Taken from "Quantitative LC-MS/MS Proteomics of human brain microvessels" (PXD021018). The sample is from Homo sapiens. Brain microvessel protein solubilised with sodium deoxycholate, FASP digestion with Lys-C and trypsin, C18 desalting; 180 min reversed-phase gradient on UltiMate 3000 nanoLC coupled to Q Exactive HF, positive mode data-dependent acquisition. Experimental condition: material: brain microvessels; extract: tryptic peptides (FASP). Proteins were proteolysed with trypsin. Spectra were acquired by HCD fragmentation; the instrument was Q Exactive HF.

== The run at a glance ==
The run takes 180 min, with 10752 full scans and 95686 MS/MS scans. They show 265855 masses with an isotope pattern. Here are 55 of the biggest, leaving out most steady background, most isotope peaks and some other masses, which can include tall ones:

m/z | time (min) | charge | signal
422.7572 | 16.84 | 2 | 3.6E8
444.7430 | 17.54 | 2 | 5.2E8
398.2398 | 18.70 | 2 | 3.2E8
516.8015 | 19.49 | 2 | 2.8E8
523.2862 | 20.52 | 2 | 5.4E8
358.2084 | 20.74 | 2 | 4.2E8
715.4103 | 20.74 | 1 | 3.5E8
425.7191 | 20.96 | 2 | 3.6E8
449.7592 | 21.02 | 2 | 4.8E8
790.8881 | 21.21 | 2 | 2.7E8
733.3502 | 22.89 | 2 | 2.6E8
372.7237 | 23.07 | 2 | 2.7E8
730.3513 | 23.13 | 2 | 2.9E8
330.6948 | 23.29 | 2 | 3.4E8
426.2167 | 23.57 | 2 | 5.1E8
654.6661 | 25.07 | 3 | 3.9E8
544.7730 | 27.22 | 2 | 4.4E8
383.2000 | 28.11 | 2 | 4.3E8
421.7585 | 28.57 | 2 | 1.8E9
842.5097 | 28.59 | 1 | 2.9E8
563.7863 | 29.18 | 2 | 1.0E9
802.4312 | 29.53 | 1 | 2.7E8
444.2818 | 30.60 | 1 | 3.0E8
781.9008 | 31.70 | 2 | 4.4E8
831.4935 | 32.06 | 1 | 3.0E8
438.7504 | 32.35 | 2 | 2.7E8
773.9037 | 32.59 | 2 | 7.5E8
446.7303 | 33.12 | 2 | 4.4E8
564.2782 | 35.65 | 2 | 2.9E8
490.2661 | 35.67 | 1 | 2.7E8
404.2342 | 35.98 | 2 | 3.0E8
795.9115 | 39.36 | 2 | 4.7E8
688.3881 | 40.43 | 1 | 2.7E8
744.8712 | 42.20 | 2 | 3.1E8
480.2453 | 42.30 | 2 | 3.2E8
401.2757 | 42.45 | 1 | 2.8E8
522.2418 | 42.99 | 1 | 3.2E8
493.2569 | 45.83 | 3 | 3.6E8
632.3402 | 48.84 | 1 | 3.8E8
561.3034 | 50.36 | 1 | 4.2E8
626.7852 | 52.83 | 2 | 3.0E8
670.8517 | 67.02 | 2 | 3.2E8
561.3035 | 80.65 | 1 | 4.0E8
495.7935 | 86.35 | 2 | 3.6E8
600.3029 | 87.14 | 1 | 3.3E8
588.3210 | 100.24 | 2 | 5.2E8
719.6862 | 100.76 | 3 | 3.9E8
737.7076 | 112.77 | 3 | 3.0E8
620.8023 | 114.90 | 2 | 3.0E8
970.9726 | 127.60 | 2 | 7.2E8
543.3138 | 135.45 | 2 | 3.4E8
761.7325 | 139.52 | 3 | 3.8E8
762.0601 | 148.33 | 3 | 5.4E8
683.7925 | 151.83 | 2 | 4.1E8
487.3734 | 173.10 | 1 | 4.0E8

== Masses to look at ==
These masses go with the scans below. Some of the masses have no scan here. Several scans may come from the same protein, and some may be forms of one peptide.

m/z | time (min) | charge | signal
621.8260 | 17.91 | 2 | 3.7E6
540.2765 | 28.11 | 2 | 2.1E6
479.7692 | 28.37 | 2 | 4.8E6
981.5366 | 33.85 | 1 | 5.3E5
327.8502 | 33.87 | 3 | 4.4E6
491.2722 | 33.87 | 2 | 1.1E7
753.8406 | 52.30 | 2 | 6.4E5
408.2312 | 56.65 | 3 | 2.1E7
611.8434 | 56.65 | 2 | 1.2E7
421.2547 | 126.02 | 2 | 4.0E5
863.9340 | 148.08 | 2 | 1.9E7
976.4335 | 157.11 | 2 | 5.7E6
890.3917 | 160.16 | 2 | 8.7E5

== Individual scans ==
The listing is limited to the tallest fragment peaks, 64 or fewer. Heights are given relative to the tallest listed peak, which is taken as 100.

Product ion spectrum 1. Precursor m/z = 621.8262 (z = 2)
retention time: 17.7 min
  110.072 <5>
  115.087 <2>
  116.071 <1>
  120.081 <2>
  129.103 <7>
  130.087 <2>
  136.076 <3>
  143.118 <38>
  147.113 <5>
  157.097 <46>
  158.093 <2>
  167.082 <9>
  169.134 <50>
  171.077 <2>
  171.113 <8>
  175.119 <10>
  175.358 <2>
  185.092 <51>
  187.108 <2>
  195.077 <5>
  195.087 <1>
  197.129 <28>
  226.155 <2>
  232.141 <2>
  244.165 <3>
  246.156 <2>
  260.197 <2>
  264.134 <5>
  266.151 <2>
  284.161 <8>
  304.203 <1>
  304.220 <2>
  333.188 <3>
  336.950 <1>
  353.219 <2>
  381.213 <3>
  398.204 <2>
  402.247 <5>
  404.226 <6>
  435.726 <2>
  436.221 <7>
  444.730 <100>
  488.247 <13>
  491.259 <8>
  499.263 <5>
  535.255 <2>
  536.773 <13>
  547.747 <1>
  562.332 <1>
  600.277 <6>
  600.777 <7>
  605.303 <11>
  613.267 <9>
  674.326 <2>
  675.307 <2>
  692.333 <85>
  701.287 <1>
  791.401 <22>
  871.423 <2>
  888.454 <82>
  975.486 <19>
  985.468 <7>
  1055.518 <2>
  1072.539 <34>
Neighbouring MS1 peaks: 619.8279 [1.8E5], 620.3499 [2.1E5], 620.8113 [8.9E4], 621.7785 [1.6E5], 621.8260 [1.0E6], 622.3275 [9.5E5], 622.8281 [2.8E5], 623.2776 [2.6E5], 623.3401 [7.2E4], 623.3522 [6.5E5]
Putative IDs:
1. AVPSPVSNSASAR (0.99)
From: Laminin subunit beta-2 (LAMB2, P55268)
Fragment matches: 175.119 [y1], 246.156 [y2], 333.188 [y3], 404.226 [y4], 491.259 [y5], 605.303 [y6], 692.333 [y7], 791.401 [y8], 888.454 [y9], 444.730 [y9++], 975.486 [y10], 488.247 [y10++], 1072.539 [y11], 536.773 [y11++], 171.113 [b2], 158.093 [y1-NH3], 674.326 [y7-H2O], 675.307 [y7-NH3], 871.423 [y9-NH3], 435.726 [y9-H2O++], 436.221 [y9-NH3++], 1055.518 [y11-NH3], 143.118 [a2], 157.097 [int. PS-CO], 167.082 [int. PS-H2O], 169.134 [int. VP-CO], 185.092 [int. PS], 187.108 [int. VS], 197.129 [int. VP], 266.151 [int. VPS-H2O], 284.161 [int. VPS], 381.213 [int. VPSP], 398.204 [int. PVSN]

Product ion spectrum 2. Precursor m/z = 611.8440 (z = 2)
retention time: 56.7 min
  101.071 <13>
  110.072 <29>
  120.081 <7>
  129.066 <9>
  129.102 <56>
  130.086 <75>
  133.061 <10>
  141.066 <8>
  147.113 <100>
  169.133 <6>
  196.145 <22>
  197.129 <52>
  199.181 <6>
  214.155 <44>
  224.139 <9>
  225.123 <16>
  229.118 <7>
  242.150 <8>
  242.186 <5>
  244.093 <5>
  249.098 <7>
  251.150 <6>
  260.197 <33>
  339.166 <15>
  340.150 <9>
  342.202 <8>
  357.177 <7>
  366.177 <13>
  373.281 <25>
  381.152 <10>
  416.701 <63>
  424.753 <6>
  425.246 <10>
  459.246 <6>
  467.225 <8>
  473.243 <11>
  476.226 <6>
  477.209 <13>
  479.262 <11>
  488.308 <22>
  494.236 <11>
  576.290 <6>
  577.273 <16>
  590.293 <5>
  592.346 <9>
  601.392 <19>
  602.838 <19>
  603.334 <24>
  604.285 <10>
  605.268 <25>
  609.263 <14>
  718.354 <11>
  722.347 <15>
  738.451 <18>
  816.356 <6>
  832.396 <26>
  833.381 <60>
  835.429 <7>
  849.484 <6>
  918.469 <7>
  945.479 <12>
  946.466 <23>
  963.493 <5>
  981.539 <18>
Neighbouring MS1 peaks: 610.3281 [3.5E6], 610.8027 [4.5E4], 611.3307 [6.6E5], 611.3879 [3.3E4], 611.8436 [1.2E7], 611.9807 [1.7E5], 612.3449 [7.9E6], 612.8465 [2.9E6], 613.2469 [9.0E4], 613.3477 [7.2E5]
Putative IDs:
1. QLDQHLDLLK (0.99)
From: Laminin subunit beta-2 (LAMB2, P55268)
Fragment matches: 147.113 [y1], 260.197 [y2], 373.281 [y3], 488.308 [y4], 601.392 [y5], 738.451 [y6], 981.539 [y8], 242.150 [b2], 357.177 [b3], 963.493 [b8], 129.102 [y1-H2O], 130.086 [y1-NH3], 242.186 [y2-H2O], 849.484 [y7-NH3], 424.753 [y7-H2O++], 425.246 [y7-NH3++], 224.139 [b2-H2O], 225.123 [b2-NH3], 339.166 [b3-H2O], 340.150 [b3-NH3], 467.225 [b4-H2O], 604.285 [b5-H2O], 605.268 [b5-NH3], 718.354 [b6-NH3], 832.396 [b7-H2O], 833.381 [b7-NH3], 416.701 [b7-H2O++], 945.479 [b8-H2O], 946.466 [b8-NH3], 473.243 [b8-H2O++], 101.071 [a1], 214.155 [a2], 602.838 [prec-H2O++], 603.334 [prec-NH3++], 229.118 [int. LD], 244.093 [int. DQ], 251.150 [int. HL], 342.202 [int. LDL], 366.177 [int. HLD], 381.152 [int. DQH], 479.262 [int. HLDL], 494.236 [int. LDQH], 110.072 [immonium H]

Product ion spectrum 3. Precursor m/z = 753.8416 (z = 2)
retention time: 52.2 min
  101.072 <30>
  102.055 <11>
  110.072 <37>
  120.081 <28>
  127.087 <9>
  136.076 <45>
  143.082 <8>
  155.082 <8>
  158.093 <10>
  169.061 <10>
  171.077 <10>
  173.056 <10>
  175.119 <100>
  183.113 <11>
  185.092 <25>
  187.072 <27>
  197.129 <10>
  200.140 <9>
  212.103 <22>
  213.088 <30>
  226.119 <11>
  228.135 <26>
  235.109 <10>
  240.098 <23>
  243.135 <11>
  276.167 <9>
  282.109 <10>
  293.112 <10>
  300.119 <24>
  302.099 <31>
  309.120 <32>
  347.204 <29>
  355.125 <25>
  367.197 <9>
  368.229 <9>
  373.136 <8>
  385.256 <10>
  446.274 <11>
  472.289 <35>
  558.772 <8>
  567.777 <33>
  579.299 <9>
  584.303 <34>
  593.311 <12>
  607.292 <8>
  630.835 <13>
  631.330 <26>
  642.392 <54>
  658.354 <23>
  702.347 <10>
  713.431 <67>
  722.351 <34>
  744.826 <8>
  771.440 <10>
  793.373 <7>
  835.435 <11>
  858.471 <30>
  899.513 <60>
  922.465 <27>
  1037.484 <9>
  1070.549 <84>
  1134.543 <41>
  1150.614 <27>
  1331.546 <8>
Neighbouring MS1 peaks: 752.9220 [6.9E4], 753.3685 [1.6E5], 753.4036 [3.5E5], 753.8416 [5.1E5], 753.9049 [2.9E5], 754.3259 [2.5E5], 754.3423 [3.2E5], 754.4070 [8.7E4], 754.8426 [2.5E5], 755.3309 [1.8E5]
Putative IDs:
1. EGADPDSIEM(+15.99)VATR (0.99)
From: Laminin subunit beta-2 (LAMB2, P55268)
Fragment matches: 175.119 [y1], 276.167 [y2], 347.204 [y3], 446.274 [y4], 593.311 [y5], 722.351 [y6], 835.435 [y7], 922.465 [y8], 1037.484 [y9], 1134.543 [y10], 567.777 [y10++], 187.072 [b2], 373.136 [b4], 158.093 [y1-NH3], 658.354 [y6-CH4SO], 771.440 [y7-CH4SO], 858.471 [y8-CH4SO], 1070.549 [y10-CH4SO], 558.772 [y10-H2O++], 169.061 [b2-H2O], 240.098 [b3-H2O], 355.125 [b4-H2O], 102.055 [a1], 282.109 [int. PDS-H2O], 300.119 [int. PDS]

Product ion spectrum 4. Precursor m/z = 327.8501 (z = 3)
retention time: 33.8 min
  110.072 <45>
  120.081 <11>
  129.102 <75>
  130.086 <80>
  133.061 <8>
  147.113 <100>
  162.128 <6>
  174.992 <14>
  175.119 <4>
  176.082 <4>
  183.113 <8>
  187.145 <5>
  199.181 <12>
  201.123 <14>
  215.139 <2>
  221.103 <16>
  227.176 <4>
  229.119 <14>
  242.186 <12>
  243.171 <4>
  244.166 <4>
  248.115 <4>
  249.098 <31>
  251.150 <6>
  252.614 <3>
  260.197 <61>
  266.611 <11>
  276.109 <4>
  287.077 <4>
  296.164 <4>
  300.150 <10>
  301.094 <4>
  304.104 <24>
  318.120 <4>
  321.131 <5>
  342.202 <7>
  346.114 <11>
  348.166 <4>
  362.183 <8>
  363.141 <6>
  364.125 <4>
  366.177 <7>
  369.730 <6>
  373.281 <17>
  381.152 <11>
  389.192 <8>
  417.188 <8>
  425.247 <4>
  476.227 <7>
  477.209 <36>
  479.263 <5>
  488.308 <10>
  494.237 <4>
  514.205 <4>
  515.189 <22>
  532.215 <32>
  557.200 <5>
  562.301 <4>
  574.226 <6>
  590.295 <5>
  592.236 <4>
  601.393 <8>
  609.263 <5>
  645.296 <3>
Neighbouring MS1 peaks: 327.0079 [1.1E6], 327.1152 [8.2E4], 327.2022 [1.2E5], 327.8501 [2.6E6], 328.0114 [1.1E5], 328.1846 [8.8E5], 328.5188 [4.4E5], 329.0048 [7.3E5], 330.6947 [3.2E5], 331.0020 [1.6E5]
Relative to scan 2, the neutral mass is about 241.14 Da lighter. Shared peaks include that scan's y1, y2, y3, y4 and y5.
Putative IDs:
1. DQHLDLLK (0.99)
From: Laminin subunit beta-2 (LAMB2, P55268)
Fragment matches: 147.113 [y1], 260.197 [y2], 373.281 [y3], 187.145 [y3++], 488.308 [y4], 601.393 [y5], 369.730 [y6++], 381.152 [b3], 494.237 [b4], 609.263 [b5], 129.102 [y1-H2O], 130.086 [y1-NH3], 242.186 [y2-H2O], 243.171 [y2-NH3], 425.247 [y7-NH3++], 363.141 [b3-H2O], 364.125 [b3-NH3], 476.227 [b4-H2O], 477.209 [b4-NH3], 592.236 [b5-NH3], 199.181 [int. LL-CO], 201.123 [int. LD-CO], 227.176 [int. LL], 229.119 [int. LD], 251.150 [int. HL], 342.202 [int. LDL], 366.177 [int. HLD], 479.263 [int. HLDL], 110.072 [immonium H]

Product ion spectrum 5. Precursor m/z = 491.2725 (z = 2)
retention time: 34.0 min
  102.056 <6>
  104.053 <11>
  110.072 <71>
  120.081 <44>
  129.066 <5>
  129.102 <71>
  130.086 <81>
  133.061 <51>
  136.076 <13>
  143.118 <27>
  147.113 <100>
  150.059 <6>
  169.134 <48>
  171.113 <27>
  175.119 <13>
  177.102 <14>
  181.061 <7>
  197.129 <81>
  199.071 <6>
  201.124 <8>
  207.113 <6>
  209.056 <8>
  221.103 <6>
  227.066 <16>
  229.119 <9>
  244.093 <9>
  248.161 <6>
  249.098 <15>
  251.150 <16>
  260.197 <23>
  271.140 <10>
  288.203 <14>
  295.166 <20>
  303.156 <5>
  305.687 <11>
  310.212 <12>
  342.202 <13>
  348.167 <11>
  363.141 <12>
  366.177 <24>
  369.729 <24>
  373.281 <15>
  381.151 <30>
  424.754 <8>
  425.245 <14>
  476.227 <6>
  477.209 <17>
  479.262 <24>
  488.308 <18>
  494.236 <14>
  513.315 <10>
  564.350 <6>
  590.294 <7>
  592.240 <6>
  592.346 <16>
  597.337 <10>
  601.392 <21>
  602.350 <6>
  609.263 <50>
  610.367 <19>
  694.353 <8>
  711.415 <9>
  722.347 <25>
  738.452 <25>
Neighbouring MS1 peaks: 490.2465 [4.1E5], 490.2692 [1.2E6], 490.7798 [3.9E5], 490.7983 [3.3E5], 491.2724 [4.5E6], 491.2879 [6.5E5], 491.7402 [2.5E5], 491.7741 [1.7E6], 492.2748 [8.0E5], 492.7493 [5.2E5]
Same neutral mass as scan 4, at another charge and at about the same time. The peaks in common include scan 4's b4, b5, y1, y2, y3, y4, y5 and y6++.
Putative IDs:
1. DQHLDLLK (0.99)
From: Laminin subunit beta-2 (LAMB2, P55268)
Fragment matches: 147.113 [y1], 260.197 [y2], 373.281 [y3], 488.308 [y4], 601.392 [y5], 738.452 [y6], 369.729 [y6++], 244.093 [b2], 381.151 [b3], 494.236 [b4], 609.263 [b5], 722.347 [b6], 129.102 [y1-H2O], 130.086 [y1-NH3], 424.754 [y7-H2O++], 425.245 [y7-NH3++], 227.066 [b2-NH3], 363.141 [b3-H2O], 476.227 [b4-H2O], 477.209 [b4-NH3], 592.240 [b5-NH3], 694.353 [a6], 201.124 [int. LD-CO], 229.119 [int. LD], 251.150 [int. HL], 342.202 [int. LDL], 366.177 [int. HLD], 479.262 [int. HLDL], 110.072 [immonium H]

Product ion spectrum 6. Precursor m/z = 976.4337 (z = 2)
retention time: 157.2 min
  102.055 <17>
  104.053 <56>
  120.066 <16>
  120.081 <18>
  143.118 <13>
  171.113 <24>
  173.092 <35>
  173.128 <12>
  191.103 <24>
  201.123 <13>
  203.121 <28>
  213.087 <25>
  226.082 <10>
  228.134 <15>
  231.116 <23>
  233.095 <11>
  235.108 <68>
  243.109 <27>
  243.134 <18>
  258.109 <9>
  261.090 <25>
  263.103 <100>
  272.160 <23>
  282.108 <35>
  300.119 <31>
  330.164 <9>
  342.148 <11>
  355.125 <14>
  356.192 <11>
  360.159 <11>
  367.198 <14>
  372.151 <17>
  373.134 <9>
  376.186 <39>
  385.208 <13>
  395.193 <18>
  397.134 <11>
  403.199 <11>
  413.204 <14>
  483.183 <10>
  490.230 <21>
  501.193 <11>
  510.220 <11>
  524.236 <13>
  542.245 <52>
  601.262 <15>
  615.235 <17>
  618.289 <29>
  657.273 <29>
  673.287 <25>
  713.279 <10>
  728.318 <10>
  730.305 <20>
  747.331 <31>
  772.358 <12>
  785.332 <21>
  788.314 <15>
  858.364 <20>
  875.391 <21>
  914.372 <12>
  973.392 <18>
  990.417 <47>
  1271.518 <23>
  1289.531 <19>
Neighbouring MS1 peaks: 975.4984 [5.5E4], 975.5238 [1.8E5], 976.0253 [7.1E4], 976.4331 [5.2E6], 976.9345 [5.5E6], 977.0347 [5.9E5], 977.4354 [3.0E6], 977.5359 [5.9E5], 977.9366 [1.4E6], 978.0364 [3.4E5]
Putative IDs:
1. DFLNQEGADPDSIEMVAT (0.99)
From: Laminin subunit beta-2 (LAMB2, P55268)
Fragment matches: 120.066 [y1], 191.103 [y2], 263.103 [b2], 376.186 [b3], 490.230 [b4], 618.289 [b5], 747.331 [b6], 875.391 [b8], 990.417 [b9], 1289.531 [b12], 102.055 [y1-H2O], 173.092 [y2-H2O], 272.160 [y3-H2O], 403.199 [y4-H2O], 601.262 [b5-NH3], 730.305 [b6-NH3], 858.364 [b8-NH3], 973.392 [b9-NH3], 1271.518 [b12-H2O], 235.108 [a2], 143.118 [int. VA-CO], 171.113 [int. VA], 173.128 [int. SI-CO], 201.123 [int. SI], 203.121 [int. MV-CO], 213.087 [int. DP], 228.134 [int. LN], 231.116 [int. MV], 233.095 [int. EM-CO], 243.109 [int. NQ], 243.134 [int. IE], 258.109 [int. QE], 261.090 [int. EM], 282.108 [int. PDS-H2O], 300.119 [int. PDS], 330.164 [int. SIE], 342.148 [int. EMV-H2O], 356.192 [int. LNQ], 360.159 [int. EMV], 372.151 [int. NQE], 373.134 [int. EGAD], 413.204 [int. PDSI], 542.245 [int. PDSIE], 673.287 [int. PDSIEM], 104.053 [immonium M], 120.081 [immonium F]

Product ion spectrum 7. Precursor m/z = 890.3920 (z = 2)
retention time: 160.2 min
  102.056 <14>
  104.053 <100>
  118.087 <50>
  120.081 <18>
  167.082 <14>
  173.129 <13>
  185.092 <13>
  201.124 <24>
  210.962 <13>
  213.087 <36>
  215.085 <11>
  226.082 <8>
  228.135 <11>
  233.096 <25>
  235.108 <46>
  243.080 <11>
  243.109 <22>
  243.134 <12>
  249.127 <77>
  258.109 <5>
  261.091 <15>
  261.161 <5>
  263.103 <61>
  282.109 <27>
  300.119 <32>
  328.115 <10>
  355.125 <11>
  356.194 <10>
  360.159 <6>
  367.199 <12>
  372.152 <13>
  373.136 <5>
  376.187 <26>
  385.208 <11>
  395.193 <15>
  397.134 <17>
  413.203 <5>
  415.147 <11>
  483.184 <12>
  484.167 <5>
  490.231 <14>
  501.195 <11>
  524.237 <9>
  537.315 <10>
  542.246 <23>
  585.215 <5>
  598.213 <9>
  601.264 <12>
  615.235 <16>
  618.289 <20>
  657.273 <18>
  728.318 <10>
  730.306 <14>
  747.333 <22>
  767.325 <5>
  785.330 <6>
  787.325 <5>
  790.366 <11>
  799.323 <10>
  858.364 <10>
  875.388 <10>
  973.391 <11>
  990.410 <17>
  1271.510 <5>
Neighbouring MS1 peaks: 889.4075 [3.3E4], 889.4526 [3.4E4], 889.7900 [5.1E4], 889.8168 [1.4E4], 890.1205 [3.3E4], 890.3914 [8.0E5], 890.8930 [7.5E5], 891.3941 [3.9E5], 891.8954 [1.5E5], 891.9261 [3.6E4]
Against scan 6, this peptide measures about 172.08 Da lighter. Recurring here: that scan's b2, b3, b4, b5, b6, b8 and b9.
Putative IDs:
1. DFLNQEGADPDSIEMV (0.99)
From: Laminin subunit beta-2 (LAMB2, P55268)
Fragment matches: 118.087 [y1], 249.127 [y2], 790.366 [y7], 263.103 [b2], 376.187 [b3], 490.231 [b4], 618.289 [b5], 747.333 [b6], 875.388 [b8], 990.410 [b9], 360.159 [y3-H2O], 601.264 [b5-NH3], 730.306 [b6-NH3], 787.325 [b7-NH3], 858.364 [b8-NH3], 973.391 [b9-NH3], 1271.510 [b12-H2O], 235.108 [a2], 173.129 [int. SI-CO], 185.092 [int. DP-CO], 201.124 [int. SI], 213.087 [int. DP], 228.135 [int. LN], 233.096 [int. EM-CO], 243.080 [int. EM-H2O], 243.109 [int. NQ], 243.134 [int. IE], 258.109 [int. QE], 261.091 [int. EM], 261.161 [int. FL], 282.109 [int. PDS-H2O], 300.119 [int. PDS], 328.115 [int. DPD], 356.194 [int. LNQ], 372.152 [int. NQE], 373.136 [int. EGAD], 413.203 [int. PDSI], 415.147 [int. DPDS], 542.246 [int. PDSIE], 102.056 [immonium E], 104.053 [immonium M], 120.081 [immonium F]

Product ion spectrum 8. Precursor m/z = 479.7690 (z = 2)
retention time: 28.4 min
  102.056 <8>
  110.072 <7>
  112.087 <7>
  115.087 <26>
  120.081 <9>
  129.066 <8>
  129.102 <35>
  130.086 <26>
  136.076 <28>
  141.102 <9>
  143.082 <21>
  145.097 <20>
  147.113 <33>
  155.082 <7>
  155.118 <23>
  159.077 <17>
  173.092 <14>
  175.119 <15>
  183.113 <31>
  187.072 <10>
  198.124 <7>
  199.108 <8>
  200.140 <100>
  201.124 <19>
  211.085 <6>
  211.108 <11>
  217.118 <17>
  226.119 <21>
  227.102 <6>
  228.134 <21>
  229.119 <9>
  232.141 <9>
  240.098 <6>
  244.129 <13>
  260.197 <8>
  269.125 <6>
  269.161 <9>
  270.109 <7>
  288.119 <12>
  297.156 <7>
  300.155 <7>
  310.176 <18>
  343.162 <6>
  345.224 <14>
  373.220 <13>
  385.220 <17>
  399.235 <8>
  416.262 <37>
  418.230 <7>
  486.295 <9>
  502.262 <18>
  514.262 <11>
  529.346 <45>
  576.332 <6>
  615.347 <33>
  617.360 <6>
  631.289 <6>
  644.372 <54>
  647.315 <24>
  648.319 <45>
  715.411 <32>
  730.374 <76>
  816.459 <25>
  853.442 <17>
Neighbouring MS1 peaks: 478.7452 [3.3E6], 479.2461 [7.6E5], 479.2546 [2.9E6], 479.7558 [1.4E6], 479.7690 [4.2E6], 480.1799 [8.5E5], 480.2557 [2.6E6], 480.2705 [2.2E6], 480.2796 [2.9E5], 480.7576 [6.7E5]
Putative IDs:
1. AATADLALGR (0.99)
From: Laminin subunit beta-2 (LAMB2, P55268)
Fragment matches: 175.119 [y1], 232.141 [y2], 345.224 [y3], 416.262 [y4], 529.346 [y5], 644.372 [y6], 715.411 [y7], 816.459 [y8], 143.082 [b2], 244.129 [b3], 399.235 [y4-NH3], 226.119 [b3-H2O], 297.156 [b4-H2O], 115.087 [a2], 270.109 [int. TAD-H2O], 288.119 [int. TAD], 300.155 [int. ADL], 112.087 [immonium R-NH3]

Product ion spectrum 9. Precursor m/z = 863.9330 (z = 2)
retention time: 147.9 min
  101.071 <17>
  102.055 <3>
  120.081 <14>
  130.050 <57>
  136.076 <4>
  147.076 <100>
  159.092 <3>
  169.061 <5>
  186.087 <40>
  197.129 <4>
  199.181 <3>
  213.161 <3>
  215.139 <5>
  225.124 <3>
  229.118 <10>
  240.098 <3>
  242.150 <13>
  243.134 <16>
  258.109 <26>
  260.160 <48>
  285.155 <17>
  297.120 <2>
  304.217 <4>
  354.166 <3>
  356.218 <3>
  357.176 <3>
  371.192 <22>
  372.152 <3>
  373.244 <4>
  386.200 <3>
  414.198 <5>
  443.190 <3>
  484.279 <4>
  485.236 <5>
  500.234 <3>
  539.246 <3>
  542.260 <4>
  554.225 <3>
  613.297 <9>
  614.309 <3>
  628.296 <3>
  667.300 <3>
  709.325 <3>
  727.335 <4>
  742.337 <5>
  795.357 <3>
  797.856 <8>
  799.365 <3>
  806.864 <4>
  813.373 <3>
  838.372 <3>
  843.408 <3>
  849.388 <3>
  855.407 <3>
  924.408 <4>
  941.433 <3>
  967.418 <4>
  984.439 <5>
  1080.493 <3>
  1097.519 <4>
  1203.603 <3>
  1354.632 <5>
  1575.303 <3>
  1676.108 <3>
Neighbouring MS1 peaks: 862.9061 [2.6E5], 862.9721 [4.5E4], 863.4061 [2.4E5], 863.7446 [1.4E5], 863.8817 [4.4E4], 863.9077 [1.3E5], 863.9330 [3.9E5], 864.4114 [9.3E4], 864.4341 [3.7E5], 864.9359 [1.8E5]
Putative IDs:
1. GQVEQANQELQELIQ (0.99)
From: Laminin subunit beta-2 (LAMB2, P55268)
Fragment matches: 147.076 [y1], 260.160 [y2], 373.244 [y3], 186.087 [b2], 285.155 [b3], 414.198 [b4], 542.260 [b5], 613.297 [b6], 727.335 [b7], 984.439 [b9], 1097.519 [b10], 1354.632 [b12], 130.050 [y1-NH3], 242.150 [y2-H2O], 243.134 [y2-NH3], 356.218 [y3-NH3], 484.279 [y4-H2O], 169.061 [b2-NH3], 709.325 [b7-H2O], 838.372 [b8-NH3], 967.418 [b9-NH3], 1080.493 [b10-NH3], 229.118 [int. VE], 240.098 [int. EQ-H2O], 258.109 [int. EQ], 357.176 [int. QVE], 371.192 [int. QEL], 372.152 [int. NQE], 443.190 [int. EQAN], 485.236 [int. QVEQ], 500.234 [int. ELQE], 101.071 [immonium Q], 102.055 [immonium E]

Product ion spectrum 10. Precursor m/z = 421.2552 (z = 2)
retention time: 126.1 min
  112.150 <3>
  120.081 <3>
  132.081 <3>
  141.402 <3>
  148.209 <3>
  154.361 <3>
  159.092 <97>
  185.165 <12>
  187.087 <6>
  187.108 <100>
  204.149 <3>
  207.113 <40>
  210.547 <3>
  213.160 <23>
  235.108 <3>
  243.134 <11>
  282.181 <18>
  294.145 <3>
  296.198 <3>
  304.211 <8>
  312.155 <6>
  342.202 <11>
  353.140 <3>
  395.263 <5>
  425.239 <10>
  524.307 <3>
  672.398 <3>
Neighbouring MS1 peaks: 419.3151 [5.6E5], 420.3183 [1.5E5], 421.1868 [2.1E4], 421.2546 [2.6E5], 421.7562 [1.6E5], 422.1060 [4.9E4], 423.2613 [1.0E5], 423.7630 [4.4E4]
Putative IDs:
1. VLELSIPA (0.30)
From: Laminin subunit beta-2 (LAMB2, P55268), if the peptide is right
Fragment matches: 187.108 [y2], 213.160 [b2], 342.202 [b3], 282.181 [y3-H2O], 524.307 [b5-H2O], 185.165 [a2]

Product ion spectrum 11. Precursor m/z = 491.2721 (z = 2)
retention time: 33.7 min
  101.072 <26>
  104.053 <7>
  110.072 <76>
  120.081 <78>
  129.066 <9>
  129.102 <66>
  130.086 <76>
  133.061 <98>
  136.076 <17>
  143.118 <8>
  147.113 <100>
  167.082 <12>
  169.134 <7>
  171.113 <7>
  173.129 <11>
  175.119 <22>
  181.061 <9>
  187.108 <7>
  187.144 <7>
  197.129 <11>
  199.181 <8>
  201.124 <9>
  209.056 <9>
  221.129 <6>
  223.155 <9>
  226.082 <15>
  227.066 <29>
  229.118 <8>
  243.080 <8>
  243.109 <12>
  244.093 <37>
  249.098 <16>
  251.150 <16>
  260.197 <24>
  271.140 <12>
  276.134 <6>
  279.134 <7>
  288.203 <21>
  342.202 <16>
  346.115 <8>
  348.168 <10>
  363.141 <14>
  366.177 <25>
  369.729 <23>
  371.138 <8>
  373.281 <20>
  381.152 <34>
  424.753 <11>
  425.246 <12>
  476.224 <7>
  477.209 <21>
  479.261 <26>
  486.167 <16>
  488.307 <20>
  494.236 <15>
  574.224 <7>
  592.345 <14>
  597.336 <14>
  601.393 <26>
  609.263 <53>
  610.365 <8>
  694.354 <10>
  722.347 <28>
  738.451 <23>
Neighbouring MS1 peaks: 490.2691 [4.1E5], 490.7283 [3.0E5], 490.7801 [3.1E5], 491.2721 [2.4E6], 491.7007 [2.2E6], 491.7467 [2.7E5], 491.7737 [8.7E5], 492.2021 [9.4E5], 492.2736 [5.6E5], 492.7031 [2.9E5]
The same precursor as scan 5 and at about the same time. Recurring here: scan 5's b6, y1, y2, y3, y4, y5, y6 and y6++.
Putative IDs:
1. DQHLDLLK (0.99)
From: Laminin subunit beta-2 (LAMB2, P55268)
Fragment matches: 147.113 [y1], 260.197 [y2], 373.281 [y3], 488.307 [y4], 601.393 [y5], 738.451 [y6], 369.729 [y6++], 244.093 [b2], 381.152 [b3], 494.236 [b4], 609.263 [b5], 722.347 [b6], 129.102 [y1-H2O], 130.086 [y1-NH3], 424.753 [y7-H2O++], 425.246 [y7-NH3++], 226.082 [b2-H2O], 227.066 [b2-NH3], 363.141 [b3-H2O], 476.224 [b4-H2O], 477.209 [b4-NH3], 694.354 [a6], 201.124 [int. LD-CO], 223.155 [int. HL-CO], 229.118 [int. LD], 251.150 [int. HL], 342.202 [int. LDL], 366.177 [int. HLD], 479.261 [int. HLDL], 101.072 [immonium Q], 110.072 [immonium H]

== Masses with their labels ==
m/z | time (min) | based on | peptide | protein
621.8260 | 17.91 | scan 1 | AVPSPVSNSASAR | LAMB2
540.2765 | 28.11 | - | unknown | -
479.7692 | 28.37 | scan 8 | AATADLALGR | LAMB2
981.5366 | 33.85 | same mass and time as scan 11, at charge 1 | DQHLDLLK | LAMB2
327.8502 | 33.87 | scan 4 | DQHLDLLK | LAMB2
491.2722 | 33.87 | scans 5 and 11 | DQHLDLLK | LAMB2
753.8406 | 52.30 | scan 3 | EGADPDSIEM(+15.99)VATR | LAMB2
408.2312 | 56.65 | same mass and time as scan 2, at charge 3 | QLDQHLDLLK | LAMB2
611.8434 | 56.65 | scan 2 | QLDQHLDLLK | LAMB2
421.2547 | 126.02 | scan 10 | VLELSIPA (only a guess) | LAMB2, if the peptide is right
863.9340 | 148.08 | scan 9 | GQVEQANQELQELIQ | LAMB2
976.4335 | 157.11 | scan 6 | DFLNQEGADPDSIEMVAT | LAMB2
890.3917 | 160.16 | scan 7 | DFLNQEGADPDSIEMV | LAMB2

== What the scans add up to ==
- Scans 1, 2, 3, 4, 5, 6, 7, 8, 9 and 11: 8 peptides of Laminin subunit beta-2 (LAMB2, P55268). These scans cover residues 1313-1322, 1353-1365, 1446-1455, 1503-1517 and 1521-1539 of its 1798 residues. Scan 10 may belong here too.